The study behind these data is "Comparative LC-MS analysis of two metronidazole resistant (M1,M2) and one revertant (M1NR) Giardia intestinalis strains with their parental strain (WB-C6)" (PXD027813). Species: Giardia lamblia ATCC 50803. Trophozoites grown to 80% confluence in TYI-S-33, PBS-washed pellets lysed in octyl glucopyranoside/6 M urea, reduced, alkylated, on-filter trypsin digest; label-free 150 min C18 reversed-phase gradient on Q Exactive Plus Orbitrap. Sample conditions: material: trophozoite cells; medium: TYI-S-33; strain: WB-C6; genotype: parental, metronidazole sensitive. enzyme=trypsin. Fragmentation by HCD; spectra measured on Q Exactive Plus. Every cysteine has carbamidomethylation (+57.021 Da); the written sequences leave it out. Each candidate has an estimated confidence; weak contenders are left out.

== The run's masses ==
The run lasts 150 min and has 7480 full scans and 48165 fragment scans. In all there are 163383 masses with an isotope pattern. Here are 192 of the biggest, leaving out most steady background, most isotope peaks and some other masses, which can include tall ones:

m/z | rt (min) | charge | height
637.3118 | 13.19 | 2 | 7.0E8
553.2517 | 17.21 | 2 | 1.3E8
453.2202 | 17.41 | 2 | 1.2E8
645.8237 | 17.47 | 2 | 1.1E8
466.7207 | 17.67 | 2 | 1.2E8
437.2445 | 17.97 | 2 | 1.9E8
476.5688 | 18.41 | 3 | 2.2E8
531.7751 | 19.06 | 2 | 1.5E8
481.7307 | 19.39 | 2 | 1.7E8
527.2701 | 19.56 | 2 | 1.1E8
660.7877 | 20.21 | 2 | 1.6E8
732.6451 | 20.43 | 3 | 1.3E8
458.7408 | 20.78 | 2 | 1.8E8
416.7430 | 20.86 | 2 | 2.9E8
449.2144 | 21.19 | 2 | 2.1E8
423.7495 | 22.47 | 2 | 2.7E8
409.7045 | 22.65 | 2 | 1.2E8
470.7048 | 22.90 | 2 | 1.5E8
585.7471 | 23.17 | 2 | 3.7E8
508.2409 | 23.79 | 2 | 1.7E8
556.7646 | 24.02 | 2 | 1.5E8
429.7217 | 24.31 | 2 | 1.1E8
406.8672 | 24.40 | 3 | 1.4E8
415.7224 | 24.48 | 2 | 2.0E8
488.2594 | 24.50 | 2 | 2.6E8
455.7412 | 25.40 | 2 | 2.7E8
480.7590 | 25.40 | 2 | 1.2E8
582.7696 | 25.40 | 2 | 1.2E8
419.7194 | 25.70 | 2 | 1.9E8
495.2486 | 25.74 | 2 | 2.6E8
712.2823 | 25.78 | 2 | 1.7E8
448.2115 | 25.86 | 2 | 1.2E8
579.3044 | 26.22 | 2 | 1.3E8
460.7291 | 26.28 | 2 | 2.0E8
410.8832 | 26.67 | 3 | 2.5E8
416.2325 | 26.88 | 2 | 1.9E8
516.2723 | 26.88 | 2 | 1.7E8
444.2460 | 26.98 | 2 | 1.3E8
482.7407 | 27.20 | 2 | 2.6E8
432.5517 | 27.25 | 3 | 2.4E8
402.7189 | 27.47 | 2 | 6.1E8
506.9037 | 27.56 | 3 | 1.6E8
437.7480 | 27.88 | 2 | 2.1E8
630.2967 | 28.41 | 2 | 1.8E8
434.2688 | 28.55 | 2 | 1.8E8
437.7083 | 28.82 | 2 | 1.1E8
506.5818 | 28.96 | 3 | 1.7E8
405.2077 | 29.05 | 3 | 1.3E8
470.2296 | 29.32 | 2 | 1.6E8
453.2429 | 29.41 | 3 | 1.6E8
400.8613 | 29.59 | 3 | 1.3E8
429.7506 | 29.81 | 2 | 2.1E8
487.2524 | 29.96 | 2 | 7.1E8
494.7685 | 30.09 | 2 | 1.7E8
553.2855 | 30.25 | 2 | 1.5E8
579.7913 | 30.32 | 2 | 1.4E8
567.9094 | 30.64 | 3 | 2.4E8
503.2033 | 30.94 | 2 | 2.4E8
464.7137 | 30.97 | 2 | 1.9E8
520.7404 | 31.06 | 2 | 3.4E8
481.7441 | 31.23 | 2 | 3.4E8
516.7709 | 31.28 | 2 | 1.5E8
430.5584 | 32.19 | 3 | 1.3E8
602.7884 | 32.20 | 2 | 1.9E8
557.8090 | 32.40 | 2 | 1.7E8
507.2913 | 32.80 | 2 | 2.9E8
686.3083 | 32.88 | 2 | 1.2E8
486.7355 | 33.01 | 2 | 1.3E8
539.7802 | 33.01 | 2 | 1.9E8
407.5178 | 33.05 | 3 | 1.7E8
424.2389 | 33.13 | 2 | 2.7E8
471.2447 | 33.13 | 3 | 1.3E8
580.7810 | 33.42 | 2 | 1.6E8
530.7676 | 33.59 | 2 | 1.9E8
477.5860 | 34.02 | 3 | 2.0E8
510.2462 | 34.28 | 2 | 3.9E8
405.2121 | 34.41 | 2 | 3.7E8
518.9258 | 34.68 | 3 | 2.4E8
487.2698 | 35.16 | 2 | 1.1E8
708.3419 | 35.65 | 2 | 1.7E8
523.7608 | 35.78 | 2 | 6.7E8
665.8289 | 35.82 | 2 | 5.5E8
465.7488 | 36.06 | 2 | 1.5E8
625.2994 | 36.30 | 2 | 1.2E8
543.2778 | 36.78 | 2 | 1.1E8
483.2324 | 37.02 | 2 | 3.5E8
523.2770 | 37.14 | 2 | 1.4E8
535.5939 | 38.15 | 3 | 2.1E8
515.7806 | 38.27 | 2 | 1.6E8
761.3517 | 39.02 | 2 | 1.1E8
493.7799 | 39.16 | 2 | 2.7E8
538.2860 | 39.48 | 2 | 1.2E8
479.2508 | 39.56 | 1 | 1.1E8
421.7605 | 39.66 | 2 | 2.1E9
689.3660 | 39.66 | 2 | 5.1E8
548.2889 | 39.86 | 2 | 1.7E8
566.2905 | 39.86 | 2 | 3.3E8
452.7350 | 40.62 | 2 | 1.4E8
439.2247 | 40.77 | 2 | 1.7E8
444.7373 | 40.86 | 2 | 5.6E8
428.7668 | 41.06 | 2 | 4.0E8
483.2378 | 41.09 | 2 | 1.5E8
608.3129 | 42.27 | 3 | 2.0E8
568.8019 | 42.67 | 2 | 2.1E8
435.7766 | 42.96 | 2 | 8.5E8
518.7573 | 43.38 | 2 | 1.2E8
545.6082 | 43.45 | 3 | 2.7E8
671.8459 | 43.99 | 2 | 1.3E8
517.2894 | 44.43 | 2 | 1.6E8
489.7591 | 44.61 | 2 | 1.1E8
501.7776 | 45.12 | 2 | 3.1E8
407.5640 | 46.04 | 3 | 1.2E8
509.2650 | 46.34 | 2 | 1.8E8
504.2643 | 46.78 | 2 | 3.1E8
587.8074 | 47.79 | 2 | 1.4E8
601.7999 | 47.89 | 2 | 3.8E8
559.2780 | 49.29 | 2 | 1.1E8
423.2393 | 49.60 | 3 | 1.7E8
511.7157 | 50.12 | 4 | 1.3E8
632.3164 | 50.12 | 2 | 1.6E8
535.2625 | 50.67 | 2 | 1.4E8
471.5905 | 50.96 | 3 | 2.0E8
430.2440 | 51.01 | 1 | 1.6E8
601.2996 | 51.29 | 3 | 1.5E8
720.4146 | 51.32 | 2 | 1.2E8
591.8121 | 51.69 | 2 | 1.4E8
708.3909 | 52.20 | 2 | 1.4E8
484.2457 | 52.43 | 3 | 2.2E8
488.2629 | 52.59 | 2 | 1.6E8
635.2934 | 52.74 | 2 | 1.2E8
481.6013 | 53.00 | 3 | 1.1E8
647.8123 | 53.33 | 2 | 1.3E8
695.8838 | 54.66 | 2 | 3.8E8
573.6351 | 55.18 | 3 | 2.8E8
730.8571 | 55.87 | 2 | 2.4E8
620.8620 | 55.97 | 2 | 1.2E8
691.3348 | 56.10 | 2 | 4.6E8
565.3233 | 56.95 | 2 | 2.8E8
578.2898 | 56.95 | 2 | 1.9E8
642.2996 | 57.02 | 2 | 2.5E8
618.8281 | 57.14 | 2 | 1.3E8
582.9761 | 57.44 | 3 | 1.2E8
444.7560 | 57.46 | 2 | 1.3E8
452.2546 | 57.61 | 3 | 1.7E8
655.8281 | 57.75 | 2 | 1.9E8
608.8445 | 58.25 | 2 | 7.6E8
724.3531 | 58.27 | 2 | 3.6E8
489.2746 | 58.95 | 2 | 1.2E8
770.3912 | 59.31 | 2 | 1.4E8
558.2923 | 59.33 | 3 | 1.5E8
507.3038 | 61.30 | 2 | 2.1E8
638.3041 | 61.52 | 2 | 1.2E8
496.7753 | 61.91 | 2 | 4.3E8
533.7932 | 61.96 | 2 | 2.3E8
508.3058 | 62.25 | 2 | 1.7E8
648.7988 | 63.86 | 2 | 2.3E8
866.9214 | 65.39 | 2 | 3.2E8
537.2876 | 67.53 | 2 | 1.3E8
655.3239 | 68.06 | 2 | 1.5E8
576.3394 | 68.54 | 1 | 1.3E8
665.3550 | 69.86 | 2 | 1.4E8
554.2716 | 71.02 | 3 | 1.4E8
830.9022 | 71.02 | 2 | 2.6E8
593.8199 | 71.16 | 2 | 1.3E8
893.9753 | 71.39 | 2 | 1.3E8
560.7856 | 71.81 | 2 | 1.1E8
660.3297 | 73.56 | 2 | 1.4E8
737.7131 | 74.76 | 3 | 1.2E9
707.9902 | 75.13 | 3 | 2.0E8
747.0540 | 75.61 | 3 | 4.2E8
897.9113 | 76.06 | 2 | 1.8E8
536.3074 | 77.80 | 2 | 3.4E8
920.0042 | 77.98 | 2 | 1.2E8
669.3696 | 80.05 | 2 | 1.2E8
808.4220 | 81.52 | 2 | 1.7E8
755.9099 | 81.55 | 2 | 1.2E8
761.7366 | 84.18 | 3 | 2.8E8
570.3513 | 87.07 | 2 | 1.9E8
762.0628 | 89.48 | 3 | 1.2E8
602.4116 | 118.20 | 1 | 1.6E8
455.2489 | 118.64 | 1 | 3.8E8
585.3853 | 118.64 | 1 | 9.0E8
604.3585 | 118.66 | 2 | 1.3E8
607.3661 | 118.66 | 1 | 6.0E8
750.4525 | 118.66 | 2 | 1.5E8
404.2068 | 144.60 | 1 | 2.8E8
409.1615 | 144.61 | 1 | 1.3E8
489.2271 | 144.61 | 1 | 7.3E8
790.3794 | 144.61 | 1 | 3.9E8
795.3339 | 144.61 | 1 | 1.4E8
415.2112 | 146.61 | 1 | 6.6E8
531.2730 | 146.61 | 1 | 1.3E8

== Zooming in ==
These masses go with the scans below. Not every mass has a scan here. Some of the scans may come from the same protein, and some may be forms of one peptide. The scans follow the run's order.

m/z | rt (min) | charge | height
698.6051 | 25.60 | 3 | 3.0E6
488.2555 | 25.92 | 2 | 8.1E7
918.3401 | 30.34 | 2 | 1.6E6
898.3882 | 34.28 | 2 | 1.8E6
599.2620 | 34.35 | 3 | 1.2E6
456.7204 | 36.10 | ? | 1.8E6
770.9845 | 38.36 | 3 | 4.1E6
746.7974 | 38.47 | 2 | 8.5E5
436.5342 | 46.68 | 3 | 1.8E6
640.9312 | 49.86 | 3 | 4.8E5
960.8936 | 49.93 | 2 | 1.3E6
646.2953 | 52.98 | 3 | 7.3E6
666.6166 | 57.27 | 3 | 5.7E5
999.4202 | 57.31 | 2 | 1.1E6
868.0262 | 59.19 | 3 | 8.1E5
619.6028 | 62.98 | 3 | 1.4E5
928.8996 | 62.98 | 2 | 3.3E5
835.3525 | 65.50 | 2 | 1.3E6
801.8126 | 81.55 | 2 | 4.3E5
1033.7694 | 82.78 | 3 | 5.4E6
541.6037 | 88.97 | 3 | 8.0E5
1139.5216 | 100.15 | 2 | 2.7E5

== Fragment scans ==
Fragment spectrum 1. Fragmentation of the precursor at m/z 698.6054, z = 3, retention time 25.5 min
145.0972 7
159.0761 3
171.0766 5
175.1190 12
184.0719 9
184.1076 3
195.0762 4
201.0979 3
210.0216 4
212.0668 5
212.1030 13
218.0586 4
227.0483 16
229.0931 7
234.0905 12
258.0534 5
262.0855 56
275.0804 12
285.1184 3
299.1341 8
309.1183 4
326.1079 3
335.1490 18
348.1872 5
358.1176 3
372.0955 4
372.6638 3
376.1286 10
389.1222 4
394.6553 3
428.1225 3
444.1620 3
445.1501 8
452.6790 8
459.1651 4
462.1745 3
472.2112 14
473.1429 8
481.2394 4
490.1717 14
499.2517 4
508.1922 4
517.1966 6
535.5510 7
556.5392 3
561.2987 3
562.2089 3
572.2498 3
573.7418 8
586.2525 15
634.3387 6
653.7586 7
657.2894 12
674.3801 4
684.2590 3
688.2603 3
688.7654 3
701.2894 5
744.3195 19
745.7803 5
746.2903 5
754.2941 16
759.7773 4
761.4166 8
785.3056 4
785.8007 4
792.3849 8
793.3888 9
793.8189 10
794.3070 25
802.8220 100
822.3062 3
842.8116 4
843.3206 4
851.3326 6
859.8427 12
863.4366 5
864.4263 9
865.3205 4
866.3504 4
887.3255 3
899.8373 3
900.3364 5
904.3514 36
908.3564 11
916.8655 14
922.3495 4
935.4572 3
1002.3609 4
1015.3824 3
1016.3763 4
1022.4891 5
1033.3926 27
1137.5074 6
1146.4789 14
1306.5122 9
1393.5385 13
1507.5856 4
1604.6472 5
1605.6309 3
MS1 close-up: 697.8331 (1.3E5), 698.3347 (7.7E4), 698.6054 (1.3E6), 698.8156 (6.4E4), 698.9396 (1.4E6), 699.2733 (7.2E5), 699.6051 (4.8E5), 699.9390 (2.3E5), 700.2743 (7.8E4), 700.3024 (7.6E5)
Top candidate: TCNNPNSCLECSANHCR
Probability: 0.99
Source protein: High cysteine membrane protein Group 5 (GL50803_0016716, A8BE83)
Peaks accounted for: 802.82 y13++ | 262.09 b2 | 904.35 y7 | 1033.39 y8 | 794.31 y13-NH3++ | 744.32 y6 | 335.15 y2 | 754.29 y12++ | 586.25 y4 | 1146.48 y9 | 472.21 y3 | 916.87 y15++ | 490.17 b4 | 1393.54 y11 | 212.10 internal NP | 657.29 y5 | 275.08 internal CN | 234.09 a2 | 859.84 y14++ | 175.12 y1 | 908.36 y15-NH3++ | 376.13 b3 | 793.82 y13-H2O++ | 1306.51 y10 | 473.14 b4-NH3 | 299.13 internal PNS | 573.74 y9++ | 452.68 y7++ | 229.09 internal NN | 653.76 y10++ | 851.33 y14-NH3++ | 517.20 y8++ | 701.29 internal PNSCLE | 745.78 y12-NH3++ | 1604.65 y13 | 389.12 internal CNN | 508.19 y8-H2O++ | 459.17 internal PNSC | 1507.59 y12 | 1016.38 y8-NH3 | 201.10 internal NN-CO | 887.33 y7-NH3 | 462.17 a4 | 572.25 internal PNSCL | 1015.38 y8-H2O | 159.08 internal SA | 184.11 internal NP-CO | 688.77 y11-NH3++ | 285.12 y4-NH3++ | 358.12 b3-H2O | 372.66 y6++ | 444.16 y7-NH3++

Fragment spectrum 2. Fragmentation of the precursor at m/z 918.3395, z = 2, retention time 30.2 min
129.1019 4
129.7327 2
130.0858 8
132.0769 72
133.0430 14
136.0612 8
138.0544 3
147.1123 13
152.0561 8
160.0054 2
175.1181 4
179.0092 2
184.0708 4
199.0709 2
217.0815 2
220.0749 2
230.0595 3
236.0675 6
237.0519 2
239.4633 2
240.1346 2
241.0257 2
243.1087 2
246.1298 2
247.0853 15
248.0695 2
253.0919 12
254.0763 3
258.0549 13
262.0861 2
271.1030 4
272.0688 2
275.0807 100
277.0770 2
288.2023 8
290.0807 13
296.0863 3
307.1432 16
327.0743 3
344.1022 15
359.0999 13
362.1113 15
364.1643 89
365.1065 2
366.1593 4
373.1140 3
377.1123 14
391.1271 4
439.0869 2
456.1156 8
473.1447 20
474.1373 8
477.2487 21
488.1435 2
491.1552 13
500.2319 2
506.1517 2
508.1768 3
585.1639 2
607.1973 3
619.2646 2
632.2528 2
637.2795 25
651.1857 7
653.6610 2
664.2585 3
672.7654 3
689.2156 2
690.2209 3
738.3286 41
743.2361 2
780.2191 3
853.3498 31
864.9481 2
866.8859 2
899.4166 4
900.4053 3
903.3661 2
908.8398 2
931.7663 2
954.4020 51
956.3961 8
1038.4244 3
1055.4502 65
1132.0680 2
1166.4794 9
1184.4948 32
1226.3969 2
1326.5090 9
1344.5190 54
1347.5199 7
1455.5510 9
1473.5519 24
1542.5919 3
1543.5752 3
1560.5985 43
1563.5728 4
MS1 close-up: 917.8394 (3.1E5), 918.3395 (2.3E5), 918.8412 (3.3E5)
Top candidate: NCSECETTDTCIGCK isolated at M+1
Probability: 0.99
Source protein: High cysteine membrane protein Group 5 (GL50803_0016716, A8BE83)
Peaks accounted for: 275.08 b2 | 364.16 y3 | 1055.45 y9 | 1344.52 y11 | 954.40 y8 | 1560.60 y13 | 738.33 y6 | 1184.49 y10 | 853.35 y7 | 637.28 y5 | 1473.55 y12 | 477.25 y4 | 473.14 b4-H2O | 307.14 y2 | 344.10 b3-H2O | 362.11 b3 | 247.09 a2 | 133.04 imm C(cam) | 377.11 internal CSE | 258.05 b2-NH3 | 147.11 y1 | 290.08 internal EC | 359.10 internal CSE-H2O | 491.16 b4 | 1166.48 y10-H2O | 1455.55 y12-H2O | 1326.51 y11-H2O | 130.09 y1-NH3 | 651.19 b5 | 129.10 y1-H2O | 391.13 internal CET | 230.06 internal CS-H2O | 1542.59 y13-H2O | 672.77 y11++ | 1038.42 y9-NH3 | 1543.58 y13-NH3 | 220.07 internal CS-CO | 199.07 internal SE-H2O | 908.84 p-H2O++ | 217.08 internal SE | 248.07 internal CS | 262.09 internal TC | 272.07 internal EC-H2O | 506.15 internal SECE

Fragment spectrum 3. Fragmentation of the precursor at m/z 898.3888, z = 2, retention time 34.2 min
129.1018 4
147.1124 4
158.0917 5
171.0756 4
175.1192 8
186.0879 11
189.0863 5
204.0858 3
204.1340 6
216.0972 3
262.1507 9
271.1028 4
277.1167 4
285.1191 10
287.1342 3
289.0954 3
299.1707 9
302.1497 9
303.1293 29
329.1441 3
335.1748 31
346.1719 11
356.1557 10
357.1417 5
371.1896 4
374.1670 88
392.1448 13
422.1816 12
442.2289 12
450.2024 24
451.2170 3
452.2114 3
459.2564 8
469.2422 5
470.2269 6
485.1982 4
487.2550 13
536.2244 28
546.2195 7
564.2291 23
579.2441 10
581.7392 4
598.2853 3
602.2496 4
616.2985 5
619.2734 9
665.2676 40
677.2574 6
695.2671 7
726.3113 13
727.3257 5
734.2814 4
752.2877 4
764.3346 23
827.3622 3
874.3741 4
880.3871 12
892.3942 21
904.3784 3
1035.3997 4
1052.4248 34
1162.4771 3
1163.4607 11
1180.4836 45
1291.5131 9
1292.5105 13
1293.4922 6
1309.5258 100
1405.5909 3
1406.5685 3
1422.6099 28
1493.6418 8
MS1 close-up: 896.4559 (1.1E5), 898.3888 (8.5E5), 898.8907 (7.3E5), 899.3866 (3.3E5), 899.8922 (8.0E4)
Top candidate: STNAIEQCQVENCSR
Probability: 0.99
Source protein: High cysteine membrane protein Group 5 (GL50803_0016716, A8BE83)
Peaks accounted for: 1309.53 y10 | 374.17 b4 | 1180.48 y9 | 665.27 y5 | 1052.42 y8 | 303.13 b3 | 1422.61 y11 | 536.22 y4 | 764.33 y6 | 892.39 y7 | 487.26 b5 | 1292.51 y10-NH3 | 422.18 y3 | 442.23 internal AIEQ | 1163.46 y9-NH3 | 186.09 internal NA | 346.17 a4 | 285.12 b3-H2O | 356.16 b4-H2O | 299.17 internal NAI | 262.15 y2 | 1291.51 y10-H2O | 175.12 y1 | 1493.64 y12 | 459.26 a5 | 470.23 b5-NH3 | 469.24 b5-H2O | 616.30 b6 | 189.09 b2 | 727.33 b7-NH3 | 158.09 y1-NH3 | 357.14 b4-NH3 | 1035.40 y8-NH3 | 171.08 b2-H2O | 371.19 internal IEQ | 581.74 y9-H2O++ | 1405.59 y11-NH3 | 904.38 b8 | 287.13 internal TNA | 216.10 internal TN | 1162.48 y9-H2O | 598.29 b6-H2O | 289.10 internal QC

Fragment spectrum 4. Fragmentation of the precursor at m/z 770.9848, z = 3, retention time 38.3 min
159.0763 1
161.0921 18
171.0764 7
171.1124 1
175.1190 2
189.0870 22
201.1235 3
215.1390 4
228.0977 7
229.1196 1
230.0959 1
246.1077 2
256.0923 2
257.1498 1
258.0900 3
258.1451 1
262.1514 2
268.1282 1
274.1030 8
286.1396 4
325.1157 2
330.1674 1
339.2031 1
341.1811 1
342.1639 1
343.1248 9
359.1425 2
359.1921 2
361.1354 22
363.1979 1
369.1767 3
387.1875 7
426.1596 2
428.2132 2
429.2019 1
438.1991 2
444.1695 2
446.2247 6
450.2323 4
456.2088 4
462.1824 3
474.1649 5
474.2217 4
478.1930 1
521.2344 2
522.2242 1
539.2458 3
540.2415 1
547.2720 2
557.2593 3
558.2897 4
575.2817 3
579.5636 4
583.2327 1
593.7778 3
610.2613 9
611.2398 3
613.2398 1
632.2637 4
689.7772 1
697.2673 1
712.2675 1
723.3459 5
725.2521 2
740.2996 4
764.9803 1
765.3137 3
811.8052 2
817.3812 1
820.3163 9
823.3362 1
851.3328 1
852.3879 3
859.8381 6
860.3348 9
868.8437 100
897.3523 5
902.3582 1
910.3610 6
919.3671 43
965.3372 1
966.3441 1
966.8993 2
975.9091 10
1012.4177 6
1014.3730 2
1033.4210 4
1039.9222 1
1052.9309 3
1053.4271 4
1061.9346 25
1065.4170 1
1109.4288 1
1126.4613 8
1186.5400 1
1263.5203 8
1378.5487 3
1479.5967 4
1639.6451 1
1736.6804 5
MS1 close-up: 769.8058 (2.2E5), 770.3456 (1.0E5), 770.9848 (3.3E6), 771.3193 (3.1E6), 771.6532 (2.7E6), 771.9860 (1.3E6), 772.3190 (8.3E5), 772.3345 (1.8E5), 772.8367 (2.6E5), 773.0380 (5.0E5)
Top candidate: STGDITPCTDHNCEICSTSR
Probability: 0.99
Source protein: High cysteine membrane protein Group 5 (GL50803_0016716, A8BE83)
Peaks accounted for: 868.84 y14++ | 919.37 y15++ | 1061.93 y18++ | 361.14 b4 | 189.09 b2 | 161.09 a2 | 975.91 y16++ | 820.32 y13++ | 610.26 y5 | 860.33 y14-NH3++ | 343.12 b4-H2O | 1263.52 y10 | 1126.46 y9 | 274.10 internal TGD | 387.19 internal TGDI | 228.10 b3-H2O | 171.08 b2-H2O | 446.22 a5 | 859.84 y14-H2O++ | 910.36 y15-H2O++ | 1012.42 y8 | 723.35 y6 | 1736.68 y14 | 474.16 internal PCTD | 1033.42 y17++ | 474.22 b5 | 1053.43 y18-NH3++ | 740.30 y12++ | 1479.60 y12 | 286.14 internal GDI | 450.23 y4 | 215.14 internal IT | 456.21 b5-H2O | 632.26 y10++ | 852.39 y7 | 557.26 b6-H2O | 1378.55 y11 | 1052.93 y18-H2O++ | 258.09 internal PC | 765.31 p-NH3+++ | 201.12 internal DI-CO | 175.12 y1 | 966.90 y16-H2O++ | 262.15 y2 | 811.81 y13-NH3++ | 246.11 b3 | 256.09 internal TGD-H2O | 764.98 p-H2O+++ | 689.78 y11++ | 159.08 internal TG | 363.20 y3 | 230.10 internal PC-CO | 330.17 internal DIT | 1109.43 y9-NH3 | 229.12 internal DI

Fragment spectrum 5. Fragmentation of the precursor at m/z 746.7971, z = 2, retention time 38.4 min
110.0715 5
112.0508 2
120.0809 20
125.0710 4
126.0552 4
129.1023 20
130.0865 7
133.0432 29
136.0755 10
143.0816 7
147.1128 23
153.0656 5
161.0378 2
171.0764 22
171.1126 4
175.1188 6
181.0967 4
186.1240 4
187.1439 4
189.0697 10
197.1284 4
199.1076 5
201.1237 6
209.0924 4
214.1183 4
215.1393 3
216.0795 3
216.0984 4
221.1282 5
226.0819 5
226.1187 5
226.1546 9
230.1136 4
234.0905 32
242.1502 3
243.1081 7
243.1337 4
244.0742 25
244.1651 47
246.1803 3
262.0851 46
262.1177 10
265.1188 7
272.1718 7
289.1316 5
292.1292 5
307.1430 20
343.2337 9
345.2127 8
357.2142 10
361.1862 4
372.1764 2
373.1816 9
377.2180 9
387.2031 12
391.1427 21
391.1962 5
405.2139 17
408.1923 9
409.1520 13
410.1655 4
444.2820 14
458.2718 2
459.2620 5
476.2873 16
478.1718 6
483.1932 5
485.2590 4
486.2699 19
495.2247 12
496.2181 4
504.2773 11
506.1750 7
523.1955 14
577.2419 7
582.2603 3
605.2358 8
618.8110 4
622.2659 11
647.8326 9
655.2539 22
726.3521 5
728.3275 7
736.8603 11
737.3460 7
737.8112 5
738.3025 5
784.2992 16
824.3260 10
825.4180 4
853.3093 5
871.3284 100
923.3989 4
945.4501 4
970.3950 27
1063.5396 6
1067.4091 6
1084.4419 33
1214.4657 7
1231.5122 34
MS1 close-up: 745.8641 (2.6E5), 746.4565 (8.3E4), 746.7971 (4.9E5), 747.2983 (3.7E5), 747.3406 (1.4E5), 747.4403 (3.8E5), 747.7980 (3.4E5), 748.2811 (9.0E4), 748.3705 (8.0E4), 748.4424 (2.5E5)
Top candidate: CTFNVSECSTCK
Probability: 0.99
Source protein: High cysteine membrane protein Group 5 (GL50803_0016716, A8BE83)
Peaks accounted for: 871.33 y7 | 262.09 b2 | 1231.51 y10 | 1084.44 y9 | 234.09 a2 | 133.04 a1 | 970.40 y8 | 244.07 b2-H2O | 147.11 y1 | 655.25 y5 | 391.14 b3-H2O | 307.14 y2 | 120.08 imm F | 129.10 y1-H2O | 784.30 y6 | 523.20 b4 | 409.15 b3 | 495.22 y4 | 622.27 b5 | 262.12 internal FN | 408.19 y3 | 605.24 b5-NH3 | 506.18 b4-NH3 | 1214.47 y10-NH3 | 130.09 y1-NH3 | 289.13 y2-H2O | 853.31 y7-H2O | 186.12 internal NV-CO | 214.12 internal NV | 361.19 internal FNV

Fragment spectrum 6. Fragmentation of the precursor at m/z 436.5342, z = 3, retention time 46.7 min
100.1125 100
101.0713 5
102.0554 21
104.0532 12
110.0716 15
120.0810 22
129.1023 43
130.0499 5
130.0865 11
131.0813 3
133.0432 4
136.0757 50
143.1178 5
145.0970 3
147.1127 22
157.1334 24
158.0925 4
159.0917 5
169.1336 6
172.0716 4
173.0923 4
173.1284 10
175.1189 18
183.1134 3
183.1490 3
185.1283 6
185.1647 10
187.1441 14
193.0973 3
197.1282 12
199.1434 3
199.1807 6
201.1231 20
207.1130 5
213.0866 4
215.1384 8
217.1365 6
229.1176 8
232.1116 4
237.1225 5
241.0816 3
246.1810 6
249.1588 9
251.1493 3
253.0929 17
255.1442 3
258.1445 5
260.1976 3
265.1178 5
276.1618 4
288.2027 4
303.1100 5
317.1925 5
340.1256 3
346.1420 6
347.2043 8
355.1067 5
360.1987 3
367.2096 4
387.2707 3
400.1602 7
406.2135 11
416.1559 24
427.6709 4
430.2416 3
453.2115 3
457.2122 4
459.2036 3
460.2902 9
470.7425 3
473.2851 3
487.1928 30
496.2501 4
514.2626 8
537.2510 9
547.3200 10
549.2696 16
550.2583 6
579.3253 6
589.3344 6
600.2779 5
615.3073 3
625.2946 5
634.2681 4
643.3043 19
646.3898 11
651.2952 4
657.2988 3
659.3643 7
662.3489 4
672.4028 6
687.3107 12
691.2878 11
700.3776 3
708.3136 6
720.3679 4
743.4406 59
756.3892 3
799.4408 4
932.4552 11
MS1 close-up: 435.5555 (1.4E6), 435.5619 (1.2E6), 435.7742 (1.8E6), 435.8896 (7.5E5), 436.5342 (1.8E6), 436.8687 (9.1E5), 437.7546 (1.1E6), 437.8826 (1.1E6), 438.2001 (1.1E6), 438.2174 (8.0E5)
Top candidate: DHYALGNMCVK
Probability: 0.99
Source protein: High cysteine membrane protein Group 5 (GL50803_0016716, A8BE83)
Peaks accounted for: 136.08 imm Y | 129.10 y1-H2O | 487.19 b4 | 416.16 b3 | 147.11 y1 | 253.09 b2 | 110.07 imm H | 104.05 imm M | 691.29 y6-NH3 | 406.21 y3 | 130.09 y1-NH3 | 537.25 y4 | 708.31 y6 | 246.18 y2 | 303.11 internal GNM | 600.28 b5 | 133.04 imm C(cam) | 651.30 y5 | 634.27 y5-NH3 | 657.30 b6

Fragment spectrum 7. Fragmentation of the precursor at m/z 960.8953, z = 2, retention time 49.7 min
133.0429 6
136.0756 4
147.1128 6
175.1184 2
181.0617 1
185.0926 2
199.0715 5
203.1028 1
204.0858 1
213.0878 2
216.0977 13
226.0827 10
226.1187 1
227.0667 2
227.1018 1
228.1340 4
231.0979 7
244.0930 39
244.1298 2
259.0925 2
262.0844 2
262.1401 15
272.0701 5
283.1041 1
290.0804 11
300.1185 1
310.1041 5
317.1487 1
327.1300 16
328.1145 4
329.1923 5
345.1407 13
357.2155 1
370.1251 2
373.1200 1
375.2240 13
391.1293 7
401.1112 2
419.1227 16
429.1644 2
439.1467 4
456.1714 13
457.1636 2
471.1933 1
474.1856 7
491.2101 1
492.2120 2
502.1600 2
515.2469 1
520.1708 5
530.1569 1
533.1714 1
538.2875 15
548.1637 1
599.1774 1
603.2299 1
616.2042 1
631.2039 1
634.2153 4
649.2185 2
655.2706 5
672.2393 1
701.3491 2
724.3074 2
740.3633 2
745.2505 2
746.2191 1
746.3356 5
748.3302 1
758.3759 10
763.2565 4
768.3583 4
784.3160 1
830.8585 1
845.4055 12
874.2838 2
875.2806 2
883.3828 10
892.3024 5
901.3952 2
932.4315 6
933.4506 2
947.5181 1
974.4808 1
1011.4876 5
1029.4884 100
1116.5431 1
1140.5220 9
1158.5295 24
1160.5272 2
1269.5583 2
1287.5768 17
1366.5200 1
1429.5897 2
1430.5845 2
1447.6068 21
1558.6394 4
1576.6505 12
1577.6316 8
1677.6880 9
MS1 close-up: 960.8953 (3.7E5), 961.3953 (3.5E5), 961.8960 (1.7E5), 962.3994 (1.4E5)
Top candidate: NETECEEPSSGYYLDK
Probability: 0.99
Source protein: High cysteine membrane protein Group 5 (GL50803_0016716, A8BE83)
Peaks accounted for: 1029.49 y9 | 244.09 b2 | 1158.53 y10 | 1447.61 y12 | 1287.58 y11 | 327.13 b3-H2O | 419.12 internal ECE | 538.29 y4 | 262.14 y2 | 345.14 b3 | 375.22 y3 | 216.10 a2 | 456.17 b4-H2O | 1576.65 y13 | 845.41 y7 | 290.08 internal EC | 758.38 y6 | 226.08 b2-H2O | 1140.52 y10-H2O | 1677.69 y14 | 474.19 b4 | 231.10 internal ET | 391.13 internal TEC | 147.11 y1 | 932.43 y8 | 133.04 imm C(cam) | 520.17 internal ETEC | 655.27 internal PSSGYY | 1011.49 y9-H2O | 892.30 b7 | 272.07 internal EC-H2O | 136.08 imm Y | 763.26 b6 | 328.11 b3-NH3 | 1558.64 y13-H2O | 634.22 b5 | 401.11 internal ECE-H2O | 701.35 y5 | 724.31 y12++ | 259.09 internal EE | 1269.56 y11-H2O | 740.36 y6-H2O | 244.13 y2-H2O | 875.28 b7-NH3 | 745.25 b6-H2O | 492.21 internal PSSGY | 227.07 b2-NH3 | 1430.58 y12-NH3 | 213.09 internal ET-H2O | 1429.59 y12-H2O | 185.09 internal PS | 262.08 internal EC-CO | 874.28 b7-H2O | 515.25 y9++ | 203.10 internal ET-CO | 357.22 y3-H2O | 616.20 b5-H2O | 548.16 internal ECEE | 227.10 internal EP | 373.12 internal TEC-H2O | 317.15 a3

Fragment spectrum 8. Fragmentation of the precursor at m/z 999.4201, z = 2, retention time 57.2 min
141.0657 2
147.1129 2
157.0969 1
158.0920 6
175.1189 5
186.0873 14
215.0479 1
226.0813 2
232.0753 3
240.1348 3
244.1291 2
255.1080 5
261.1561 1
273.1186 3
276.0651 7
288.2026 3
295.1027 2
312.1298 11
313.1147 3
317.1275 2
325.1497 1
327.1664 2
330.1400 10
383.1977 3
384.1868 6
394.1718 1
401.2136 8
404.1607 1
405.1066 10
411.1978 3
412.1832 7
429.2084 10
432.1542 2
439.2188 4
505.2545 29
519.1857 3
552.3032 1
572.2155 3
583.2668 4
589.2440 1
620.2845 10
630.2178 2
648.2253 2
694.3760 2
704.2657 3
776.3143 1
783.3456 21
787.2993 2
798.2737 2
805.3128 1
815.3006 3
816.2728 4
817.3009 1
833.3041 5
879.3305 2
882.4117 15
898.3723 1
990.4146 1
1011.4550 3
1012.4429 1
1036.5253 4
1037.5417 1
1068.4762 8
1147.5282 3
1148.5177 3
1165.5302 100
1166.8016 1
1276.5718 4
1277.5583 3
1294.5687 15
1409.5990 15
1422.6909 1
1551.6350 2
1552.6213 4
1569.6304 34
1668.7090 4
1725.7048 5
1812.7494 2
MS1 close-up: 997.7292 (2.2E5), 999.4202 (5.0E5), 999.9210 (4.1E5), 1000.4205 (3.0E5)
Top candidate: NASGVCDEPGEVYDGCIR
Probability: 0.99
Source protein: High cysteine membrane protein Group 5 (GL50803_0016716, A8BE83)
Peaks accounted for: 1165.53 y10 | 1569.63 y13 | 505.25 y4 | 783.35 y6 | 1409.60 y12 | 882.41 y7 | 1294.57 y11 | 186.09 b2 | 312.13 b4-H2O | 405.11 internal CDE | 620.28 y5 | 429.21 b5 | 330.14 b4 | 1068.48 y9 | 401.21 a5 | 276.07 internal CD | 412.18 b5-NH3 | 158.09 a2 | 833.30 b8 | 175.12 y1 | 1725.70 y15 | 255.11 b3-H2O | 1276.57 y11-H2O | 583.27 y10++ | 1668.71 y14 | 288.20 y2 | 273.12 b3 | 815.30 b8-H2O | 313.11 b4-NH3 | 1147.53 y10-H2O | 1011.46 y8 | 572.22 b6-NH3 | 704.27 b7 | 411.20 b5-H2O | 1812.75 y16 | 244.13 internal SGV | 432.15 internal GVCD | 317.13 internal GVC | 990.41 p-H2O++ | 404.16 internal SGVC | 589.24 b6 | 805.31 a8 | 898.37 y16-NH3++ | 157.10 internal GV | 776.31 y13-H2O++

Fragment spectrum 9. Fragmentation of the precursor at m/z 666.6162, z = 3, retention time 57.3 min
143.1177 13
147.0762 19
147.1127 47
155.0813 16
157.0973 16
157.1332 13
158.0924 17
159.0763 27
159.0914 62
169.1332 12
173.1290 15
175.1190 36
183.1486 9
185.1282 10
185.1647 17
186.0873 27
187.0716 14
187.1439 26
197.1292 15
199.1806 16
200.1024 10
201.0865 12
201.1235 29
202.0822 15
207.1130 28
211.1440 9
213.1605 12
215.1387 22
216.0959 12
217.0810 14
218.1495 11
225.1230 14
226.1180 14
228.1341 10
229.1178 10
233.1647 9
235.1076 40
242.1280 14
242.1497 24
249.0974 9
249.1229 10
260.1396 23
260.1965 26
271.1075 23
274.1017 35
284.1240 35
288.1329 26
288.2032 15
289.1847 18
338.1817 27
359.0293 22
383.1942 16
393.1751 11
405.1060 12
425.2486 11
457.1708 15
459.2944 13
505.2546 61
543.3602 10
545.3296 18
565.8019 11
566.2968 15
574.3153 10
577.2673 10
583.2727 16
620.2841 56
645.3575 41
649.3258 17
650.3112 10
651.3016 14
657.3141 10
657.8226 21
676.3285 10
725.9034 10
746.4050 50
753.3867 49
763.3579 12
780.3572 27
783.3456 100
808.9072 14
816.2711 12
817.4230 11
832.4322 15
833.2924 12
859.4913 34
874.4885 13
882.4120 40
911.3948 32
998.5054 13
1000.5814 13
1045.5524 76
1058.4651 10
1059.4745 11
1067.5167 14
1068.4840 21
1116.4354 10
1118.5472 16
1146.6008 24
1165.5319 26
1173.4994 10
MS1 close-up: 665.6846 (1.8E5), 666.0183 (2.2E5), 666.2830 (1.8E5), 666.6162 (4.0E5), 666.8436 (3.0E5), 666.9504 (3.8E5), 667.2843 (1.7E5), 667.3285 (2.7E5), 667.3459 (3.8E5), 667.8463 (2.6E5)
The same neutral mass as scan 8, at another charge and at about the same time. Recurring here: that scan's y2, y4, y5, y6, y7, y9, y10 and y10++.
Top candidate: NASGVCDEPGEVYDGCIR
Probability: 0.99
Source protein: High cysteine membrane protein Group 5 (GL50803_0016716, A8BE83)
Peaks accounted for: 783.35 y6 | 505.25 y4 | 620.28 y5 | 882.41 y7 | 175.12 y1 | 284.12 internal EPG | 186.09 b2 | 1165.53 y10 | 1068.48 y9 | 158.09 a2 | 583.27 y10++ | 383.19 internal PGEV | 288.20 y2 | 216.10 internal ASG | 405.11 internal CDE | 1116.44 b11
Apparently also in the isolation window: WTGELTADAVAAK/2 at m/z 666.84, with 147.11 y1 | 218.15 y2 | 288.13 b2 | 289.18 y3 | 459.29 y5 | 645.36 y7 | 746.41 y8 | 859.49 y9 | 1045.55 y11 | 1146.60 y12

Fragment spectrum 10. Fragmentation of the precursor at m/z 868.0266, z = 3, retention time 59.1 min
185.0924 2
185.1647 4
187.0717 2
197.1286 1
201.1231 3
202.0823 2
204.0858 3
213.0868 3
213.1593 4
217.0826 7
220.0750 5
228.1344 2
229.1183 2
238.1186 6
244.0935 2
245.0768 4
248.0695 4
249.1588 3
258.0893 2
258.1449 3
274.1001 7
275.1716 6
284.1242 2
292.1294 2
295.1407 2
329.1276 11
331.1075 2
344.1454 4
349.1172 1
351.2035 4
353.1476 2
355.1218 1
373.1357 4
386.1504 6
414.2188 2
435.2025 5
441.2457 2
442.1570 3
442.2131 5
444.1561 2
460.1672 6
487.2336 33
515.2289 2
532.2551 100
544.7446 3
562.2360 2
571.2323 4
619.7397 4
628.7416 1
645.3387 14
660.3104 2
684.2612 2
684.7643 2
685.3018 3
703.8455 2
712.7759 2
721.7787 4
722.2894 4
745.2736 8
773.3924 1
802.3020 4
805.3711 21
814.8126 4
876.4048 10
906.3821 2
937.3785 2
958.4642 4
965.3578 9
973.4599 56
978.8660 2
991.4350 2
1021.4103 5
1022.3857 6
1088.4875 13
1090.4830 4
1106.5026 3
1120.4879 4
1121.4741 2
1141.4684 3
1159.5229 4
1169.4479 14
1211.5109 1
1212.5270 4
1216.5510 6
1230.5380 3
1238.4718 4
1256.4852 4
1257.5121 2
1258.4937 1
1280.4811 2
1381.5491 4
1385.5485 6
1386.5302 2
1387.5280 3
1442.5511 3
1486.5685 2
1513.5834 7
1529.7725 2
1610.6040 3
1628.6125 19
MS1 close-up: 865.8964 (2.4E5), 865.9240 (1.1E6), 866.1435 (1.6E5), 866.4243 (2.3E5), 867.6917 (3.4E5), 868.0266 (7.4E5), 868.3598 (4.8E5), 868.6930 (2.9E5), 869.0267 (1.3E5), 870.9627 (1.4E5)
Top candidate: CSTCVHGYGFSEGADPACIPCQK isolated at M+1
Probability: 0.99
Source protein: High cysteine membrane protein Group 5 (GL50803_0016716, A8BE83)
Peaks accounted for: 532.26 y4 | 973.46 y8 | 487.23 y8++ | 805.37 y6 | 1628.61 b15 | 1169.45 b10 | 645.34 y5 | 1088.49 y9 | 329.13 internal PAC | 876.40 y7 | 965.36 b8 | 745.27 b6 | 1513.58 b14 | 217.08 internal SE | 1216.55 y11 | 1022.39 b9 | 386.15 internal PCQ | 275.17 y2 | 220.08 a2 | 435.20 y3 | 442.21 internal PACI | 248.07 b2 | 1256.49 b11 | 721.78 b13++ | 373.14 b6++ | 814.81 b15++ | 802.30 b7 | 1238.47 b11-H2O | 619.74 b11-H2O++ | 1159.52 y10 | 213.09 internal DP | 1610.60 b15-H2O | 544.74 y9++ | 258.14 y2-NH3 | 1442.55 b13 | 244.09 internal GAD | 515.23 y4-NH3 | 185.09 internal DP-CO | 284.12 internal ADP | 258.09 internal PC | 684.76 b12-H2O++ 13C | 712.78 b13-H2O++ | 684.26 b12-H2O++ | 292.13 internal GFS | 978.87 b18++ | 444.16 internal DPAC | 331.11 b3-H2O | 187.07 internal EG | 628.74 b11++ | 349.12 b3

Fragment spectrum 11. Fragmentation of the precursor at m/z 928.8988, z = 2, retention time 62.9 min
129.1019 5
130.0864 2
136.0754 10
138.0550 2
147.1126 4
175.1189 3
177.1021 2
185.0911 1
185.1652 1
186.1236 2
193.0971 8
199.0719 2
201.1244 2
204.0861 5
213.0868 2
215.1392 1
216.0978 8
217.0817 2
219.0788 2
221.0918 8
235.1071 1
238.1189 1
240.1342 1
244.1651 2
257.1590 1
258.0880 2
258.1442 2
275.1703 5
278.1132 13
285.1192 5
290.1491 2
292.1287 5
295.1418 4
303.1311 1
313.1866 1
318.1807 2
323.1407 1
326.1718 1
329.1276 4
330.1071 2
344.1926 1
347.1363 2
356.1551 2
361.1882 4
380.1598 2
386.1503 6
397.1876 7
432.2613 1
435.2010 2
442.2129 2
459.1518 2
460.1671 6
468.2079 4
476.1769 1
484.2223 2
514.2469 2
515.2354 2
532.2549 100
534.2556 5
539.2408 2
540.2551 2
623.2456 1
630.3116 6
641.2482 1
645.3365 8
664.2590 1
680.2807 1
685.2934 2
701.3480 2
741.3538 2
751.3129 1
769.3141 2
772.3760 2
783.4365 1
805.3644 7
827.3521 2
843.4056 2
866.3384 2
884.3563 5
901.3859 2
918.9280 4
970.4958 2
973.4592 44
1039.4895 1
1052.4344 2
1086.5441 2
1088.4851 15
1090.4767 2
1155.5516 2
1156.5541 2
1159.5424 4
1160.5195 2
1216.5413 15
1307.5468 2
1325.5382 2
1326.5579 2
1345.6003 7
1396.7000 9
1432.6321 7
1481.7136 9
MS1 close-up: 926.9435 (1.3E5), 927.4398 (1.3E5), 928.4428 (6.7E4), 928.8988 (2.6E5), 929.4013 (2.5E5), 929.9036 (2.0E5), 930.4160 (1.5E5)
Top candidate: GYGFSEGADPACIPCQK
Probability: 0.99
Source protein: High cysteine membrane protein Group 5 (GL50803_0016716, A8BE83)
Peaks accounted for: 532.25 y4 | 973.46 y8 | 1216.54 y11 | 1088.49 y9 | 278.11 b3 | 136.08 imm Y | 193.10 a2 | 645.34 y5 | 221.09 b2 | 805.36 y6 | 1432.63 y13 | 1345.60 y12 | 386.15 internal PCQ | 275.17 y2 | 129.10 y1-H2O | 292.13 internal GFS | 329.13 internal PAC | 147.11 y1 | 1325.54 b13 | 442.21 internal PACI | 213.09 internal DP | 769.31 b8 | 435.20 y3 | 130.09 y1-NH3 | 258.14 y2-NH3 | 514.25 y4-H2O | 515.24 y4-NH3 | 1052.43 b11 | 217.08 internal SE | 258.09 internal PC | 199.07 internal SE-H2O | 1307.55 b13-H2O | 866.34 b9-H2O | 257.16 y2-H2O | 623.25 b6-H2O | 751.31 b8-H2O | 235.11 internal FS | 641.25 b6 | 185.09 internal DP-CO

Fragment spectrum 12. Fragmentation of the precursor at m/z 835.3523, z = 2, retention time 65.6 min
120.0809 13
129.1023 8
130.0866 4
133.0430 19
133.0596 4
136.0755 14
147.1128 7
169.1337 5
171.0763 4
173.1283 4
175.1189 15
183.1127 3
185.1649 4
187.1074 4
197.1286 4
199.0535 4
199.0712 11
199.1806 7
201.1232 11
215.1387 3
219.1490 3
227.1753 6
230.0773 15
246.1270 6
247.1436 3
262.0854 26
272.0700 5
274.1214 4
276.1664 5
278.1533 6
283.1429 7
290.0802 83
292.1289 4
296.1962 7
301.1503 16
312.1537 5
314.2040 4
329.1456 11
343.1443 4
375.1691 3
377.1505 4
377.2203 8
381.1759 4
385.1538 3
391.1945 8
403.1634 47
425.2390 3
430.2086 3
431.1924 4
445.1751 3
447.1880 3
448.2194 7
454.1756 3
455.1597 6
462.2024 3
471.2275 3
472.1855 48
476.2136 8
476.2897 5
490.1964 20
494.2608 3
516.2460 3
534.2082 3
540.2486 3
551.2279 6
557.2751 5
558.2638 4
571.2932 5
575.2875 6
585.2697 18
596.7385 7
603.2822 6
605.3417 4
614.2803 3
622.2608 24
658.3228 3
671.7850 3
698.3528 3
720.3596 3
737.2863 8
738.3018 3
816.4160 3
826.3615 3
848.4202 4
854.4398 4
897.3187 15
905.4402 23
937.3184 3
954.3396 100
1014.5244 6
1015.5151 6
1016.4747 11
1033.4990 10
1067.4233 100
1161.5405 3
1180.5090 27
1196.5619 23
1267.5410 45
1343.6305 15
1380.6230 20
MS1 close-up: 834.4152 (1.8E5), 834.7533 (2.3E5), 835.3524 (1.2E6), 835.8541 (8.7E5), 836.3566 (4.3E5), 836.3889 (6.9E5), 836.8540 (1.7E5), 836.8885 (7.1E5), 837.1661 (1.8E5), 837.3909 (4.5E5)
Top candidate: CELSILGCDACSER
Probability: 0.99
Source protein: High cysteine membrane protein Group 5 (GL50803_0016716, A8BE83)
Peaks accounted for: 954.34 y8 | 1067.42 y9 | 290.08 b2 | 472.19 b4-H2O | 403.16 b3 | 1267.54 y11 | 1180.51 y10 | 262.09 a2 | 622.26 y5 | 490.20 b4 | 1380.62 y12 | 133.04 a1 | 585.27 b5-H2O | 897.32 y7 | 175.12 y1 | 201.12 internal LS | 737.29 y6 | 391.19 y3 | 199.18 internal IL-CO | 575.29 a5 | 603.28 b5 | 551.23 y4 | 227.18 internal IL | 272.07 b2-H2O | 173.13 internal LS-CO | 937.32 y8-NH3 | 698.35 b6-H2O | 462.20 a4 | 183.11 internal LS-H2O | 385.15 b3-H2O | 375.17 a3

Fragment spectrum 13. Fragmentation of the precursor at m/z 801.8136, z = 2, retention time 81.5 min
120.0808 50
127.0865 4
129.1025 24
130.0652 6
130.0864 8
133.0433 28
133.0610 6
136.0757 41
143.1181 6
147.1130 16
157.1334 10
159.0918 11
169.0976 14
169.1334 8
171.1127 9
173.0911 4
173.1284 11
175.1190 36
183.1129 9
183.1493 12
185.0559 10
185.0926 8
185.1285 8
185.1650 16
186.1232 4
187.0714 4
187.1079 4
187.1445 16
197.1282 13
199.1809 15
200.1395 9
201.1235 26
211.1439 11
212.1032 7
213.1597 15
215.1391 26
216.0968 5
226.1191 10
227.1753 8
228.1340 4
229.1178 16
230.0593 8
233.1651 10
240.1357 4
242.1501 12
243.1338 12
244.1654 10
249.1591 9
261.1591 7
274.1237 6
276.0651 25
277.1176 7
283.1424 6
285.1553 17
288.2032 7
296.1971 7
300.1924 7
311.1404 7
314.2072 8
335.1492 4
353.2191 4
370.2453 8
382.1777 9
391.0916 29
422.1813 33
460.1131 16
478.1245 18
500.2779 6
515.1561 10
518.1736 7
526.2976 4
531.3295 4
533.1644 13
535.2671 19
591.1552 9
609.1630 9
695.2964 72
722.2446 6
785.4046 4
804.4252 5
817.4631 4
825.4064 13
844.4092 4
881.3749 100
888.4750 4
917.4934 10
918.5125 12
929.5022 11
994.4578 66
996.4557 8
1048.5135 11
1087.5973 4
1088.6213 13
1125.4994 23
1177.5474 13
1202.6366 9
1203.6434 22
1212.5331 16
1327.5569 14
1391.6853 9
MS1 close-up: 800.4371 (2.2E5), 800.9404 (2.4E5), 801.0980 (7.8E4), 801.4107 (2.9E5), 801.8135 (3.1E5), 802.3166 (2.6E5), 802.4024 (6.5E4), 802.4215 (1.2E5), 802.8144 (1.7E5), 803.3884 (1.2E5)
Top candidate: CDDSMLWCLSCR
Probability: 0.99
Source protein: High cysteine membrane protein Group 5 (GL50803_0016716, A8BE83)
Peaks accounted for: 881.37 y6 | 695.30 y5 | 994.46 y7 | 175.12 y1 | 422.18 y3 | 391.09 b3 | 133.04 a1 | 276.07 b2 | 1125.50 y8 | 535.27 y4 | 478.12 b4 | 460.11 b4-H2O | 1212.53 y9 | 1327.56 y10 | 159.09 imm W | 591.16 b5-H2O | 609.16 b5 | 722.24 b6 | 335.15 y2

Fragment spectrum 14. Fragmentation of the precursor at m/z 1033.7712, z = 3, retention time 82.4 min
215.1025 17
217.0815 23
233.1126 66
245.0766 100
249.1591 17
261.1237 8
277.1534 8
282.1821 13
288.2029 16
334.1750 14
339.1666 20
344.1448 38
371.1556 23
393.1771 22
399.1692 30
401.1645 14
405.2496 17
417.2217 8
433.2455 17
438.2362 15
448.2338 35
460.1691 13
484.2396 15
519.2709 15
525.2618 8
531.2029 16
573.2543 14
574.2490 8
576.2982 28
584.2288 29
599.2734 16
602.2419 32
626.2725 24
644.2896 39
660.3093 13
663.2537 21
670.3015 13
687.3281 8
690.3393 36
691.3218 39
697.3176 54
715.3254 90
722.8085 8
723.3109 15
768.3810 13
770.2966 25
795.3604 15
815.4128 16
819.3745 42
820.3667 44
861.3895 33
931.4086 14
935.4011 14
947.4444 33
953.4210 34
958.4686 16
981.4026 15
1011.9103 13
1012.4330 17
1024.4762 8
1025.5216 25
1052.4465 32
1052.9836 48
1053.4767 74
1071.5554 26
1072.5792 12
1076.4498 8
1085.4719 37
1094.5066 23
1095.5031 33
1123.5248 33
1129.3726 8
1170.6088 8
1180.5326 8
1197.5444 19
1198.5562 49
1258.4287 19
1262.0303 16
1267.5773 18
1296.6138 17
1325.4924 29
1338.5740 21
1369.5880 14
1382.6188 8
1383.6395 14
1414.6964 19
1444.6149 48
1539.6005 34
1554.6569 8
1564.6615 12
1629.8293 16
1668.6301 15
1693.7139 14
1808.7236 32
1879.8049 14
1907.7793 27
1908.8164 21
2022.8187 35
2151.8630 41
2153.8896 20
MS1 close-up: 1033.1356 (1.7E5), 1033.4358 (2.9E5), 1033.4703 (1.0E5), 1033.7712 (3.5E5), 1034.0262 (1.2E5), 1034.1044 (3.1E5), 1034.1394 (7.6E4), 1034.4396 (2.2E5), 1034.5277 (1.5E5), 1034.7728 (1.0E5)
Top candidate: IYGVLCSSSTEVSCSEDEFQENGACIR isolated at M+2
Probability: 0.90
Source protein: High cysteine membrane protein Group 5 (GL50803_0016716, A8BE83)
Peaks accounted for: 1198.56 b11 13C | 819.37 y7 | 690.34 y6 | 448.23 y3 | 947.44 y8 | 1095.50 y9 13C | 576.30 y5 | 1094.51 y9 | 1338.57 y11 | 1197.54 b11 | 249.16 a2 | 1296.61 b12 | 405.25 a4 | 433.25 b4 | 288.20 y2 | 519.27 y4 | 334.18 b3 | 1383.64 b13 | 277.15 b2 | 1554.66 y13

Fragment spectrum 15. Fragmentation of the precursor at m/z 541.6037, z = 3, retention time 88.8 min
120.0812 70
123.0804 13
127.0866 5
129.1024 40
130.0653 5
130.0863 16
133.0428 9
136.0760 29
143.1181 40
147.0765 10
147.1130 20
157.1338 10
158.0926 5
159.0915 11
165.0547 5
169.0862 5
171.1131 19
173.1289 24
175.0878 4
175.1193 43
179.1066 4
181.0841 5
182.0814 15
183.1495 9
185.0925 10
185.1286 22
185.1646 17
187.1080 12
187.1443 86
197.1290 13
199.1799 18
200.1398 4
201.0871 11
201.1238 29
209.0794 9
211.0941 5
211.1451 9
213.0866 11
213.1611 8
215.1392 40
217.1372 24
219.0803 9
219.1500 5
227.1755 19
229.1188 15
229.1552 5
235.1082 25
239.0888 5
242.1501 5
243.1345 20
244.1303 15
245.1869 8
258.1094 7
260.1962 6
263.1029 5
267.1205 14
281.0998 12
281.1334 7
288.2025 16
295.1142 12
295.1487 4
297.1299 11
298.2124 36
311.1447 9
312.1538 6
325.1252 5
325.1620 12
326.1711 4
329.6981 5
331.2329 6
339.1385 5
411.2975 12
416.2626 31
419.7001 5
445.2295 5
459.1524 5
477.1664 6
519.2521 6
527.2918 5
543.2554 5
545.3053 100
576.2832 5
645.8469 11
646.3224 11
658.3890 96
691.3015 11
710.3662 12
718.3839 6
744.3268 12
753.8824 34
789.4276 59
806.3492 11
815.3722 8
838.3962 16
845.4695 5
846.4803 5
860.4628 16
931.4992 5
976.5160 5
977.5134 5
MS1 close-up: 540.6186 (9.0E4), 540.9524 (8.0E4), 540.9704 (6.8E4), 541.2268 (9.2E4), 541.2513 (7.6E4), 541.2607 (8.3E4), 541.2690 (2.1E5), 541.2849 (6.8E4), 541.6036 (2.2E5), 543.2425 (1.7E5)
Top candidate: TIETMDAAMLEQLR isolated at M+1
Probability: 0.99
Source protein: Ankyrin repeat protein 2 (GL50803_0092983, A8B4P0)
Peaks accounted for: 545.31 y4 | 658.39 y5 | 187.14 a2 | 789.43 y6 | 175.12 y1 | 215.14 b2 | 416.26 y3 | 860.46 y7 | 288.20 y2 | 197.13 b2-H2O | 744.33 b7-H2O | 691.30 b6 | 258.11 internal DAA | 477.17 internal ETMD | 931.50 y8 | 445.23 b4 | 329.70 y5++ | 158.09 y1-NH3 | 527.29 y4-H2O | 326.17 b3-H2O

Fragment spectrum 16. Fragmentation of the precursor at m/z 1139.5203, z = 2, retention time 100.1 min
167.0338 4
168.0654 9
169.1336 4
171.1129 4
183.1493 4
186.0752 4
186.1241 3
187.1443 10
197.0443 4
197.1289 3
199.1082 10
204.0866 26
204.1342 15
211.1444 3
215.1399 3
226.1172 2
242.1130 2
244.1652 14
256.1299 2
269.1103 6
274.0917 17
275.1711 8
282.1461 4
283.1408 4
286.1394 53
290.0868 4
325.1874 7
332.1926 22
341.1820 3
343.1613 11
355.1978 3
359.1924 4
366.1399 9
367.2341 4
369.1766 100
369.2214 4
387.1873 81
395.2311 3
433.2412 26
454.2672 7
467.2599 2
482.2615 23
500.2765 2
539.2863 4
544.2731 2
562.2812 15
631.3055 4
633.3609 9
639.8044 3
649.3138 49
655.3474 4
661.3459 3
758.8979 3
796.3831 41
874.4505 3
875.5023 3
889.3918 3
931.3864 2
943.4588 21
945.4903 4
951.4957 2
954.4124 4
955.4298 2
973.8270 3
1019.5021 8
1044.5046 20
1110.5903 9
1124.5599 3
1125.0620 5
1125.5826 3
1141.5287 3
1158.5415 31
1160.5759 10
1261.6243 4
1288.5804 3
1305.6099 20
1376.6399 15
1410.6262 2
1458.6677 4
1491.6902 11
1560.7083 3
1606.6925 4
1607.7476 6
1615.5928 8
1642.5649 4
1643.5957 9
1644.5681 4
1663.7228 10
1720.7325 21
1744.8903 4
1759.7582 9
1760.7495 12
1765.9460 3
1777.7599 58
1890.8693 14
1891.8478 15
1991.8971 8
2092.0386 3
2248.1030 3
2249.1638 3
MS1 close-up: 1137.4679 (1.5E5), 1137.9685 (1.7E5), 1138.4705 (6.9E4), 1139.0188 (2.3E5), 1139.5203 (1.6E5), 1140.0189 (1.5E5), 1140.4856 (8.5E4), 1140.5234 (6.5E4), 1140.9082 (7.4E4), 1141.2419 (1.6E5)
Top candidate: no reliable match

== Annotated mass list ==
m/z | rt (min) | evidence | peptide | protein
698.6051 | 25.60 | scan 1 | TCNNPNSCLECSANHCR | High cysteine membrane protein Group 5 (A8BE83)
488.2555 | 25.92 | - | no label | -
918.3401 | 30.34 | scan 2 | NCSECETTDTCIGCK isolated at M+1 | High cysteine membrane protein Group 5 (A8BE83)
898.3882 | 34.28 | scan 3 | STNAIEQCQVENCSR | High cysteine membrane protein Group 5 (A8BE83)
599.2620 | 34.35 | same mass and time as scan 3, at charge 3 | STNAIEQCQVENCSR | High cysteine membrane protein Group 5 (A8BE83)
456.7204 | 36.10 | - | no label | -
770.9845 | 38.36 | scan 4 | STGDITPCTDHNCEICSTSR | High cysteine membrane protein Group 5 (A8BE83)
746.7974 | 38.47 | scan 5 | CTFNVSECSTCK | High cysteine membrane protein Group 5 (A8BE83)
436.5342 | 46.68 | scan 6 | DHYALGNMCVK | High cysteine membrane protein Group 5 (A8BE83)
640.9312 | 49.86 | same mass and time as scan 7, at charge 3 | NETECEEPSSGYYLDK | High cysteine membrane protein Group 5 (A8BE83)
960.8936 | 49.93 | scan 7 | NETECEEPSSGYYLDK | High cysteine membrane protein Group 5 (A8BE83)
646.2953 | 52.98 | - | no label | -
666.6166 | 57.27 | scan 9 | NASGVCDEPGEVYDGCIR | High cysteine membrane protein Group 5 (A8BE83)
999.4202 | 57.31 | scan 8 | NASGVCDEPGEVYDGCIR | High cysteine membrane protein Group 5 (A8BE83)
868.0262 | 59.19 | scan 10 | CSTCVHGYGFSEGADPACIPCQK isolated at M+1 | High cysteine membrane protein Group 5 (A8BE83)
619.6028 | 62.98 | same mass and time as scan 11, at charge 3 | GYGFSEGADPACIPCQK | High cysteine membrane protein Group 5 (A8BE83)
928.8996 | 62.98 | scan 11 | GYGFSEGADPACIPCQK | High cysteine membrane protein Group 5 (A8BE83)
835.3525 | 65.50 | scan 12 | CELSILGCDACSER | High cysteine membrane protein Group 5 (A8BE83)
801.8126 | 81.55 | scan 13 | CDDSMLWCLSCR | High cysteine membrane protein Group 5 (A8BE83)
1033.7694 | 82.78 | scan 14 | IYGVLCSSSTEVSCSEDEFQENGACIR isolated at M+2 | High cysteine membrane protein Group 5 (A8BE83)
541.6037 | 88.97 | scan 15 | TIETMDAAMLEQLR isolated at M+1 | Ankyrin repeat protein 2 (A8B4P0)
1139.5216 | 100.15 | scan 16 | no label | -

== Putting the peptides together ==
- Scans 1, 2, 3, 4, 5, 6, 7, 8, 9, 10, 11, 12, 13 and 14: 13 peptides of High cysteine membrane protein Group 5 (GL50803_0016716, A8BE83). These scans cover residues 21-43, 71-105, 141-176, 203-217, 302-342, 456-482 and 512-534 of its 674 residues.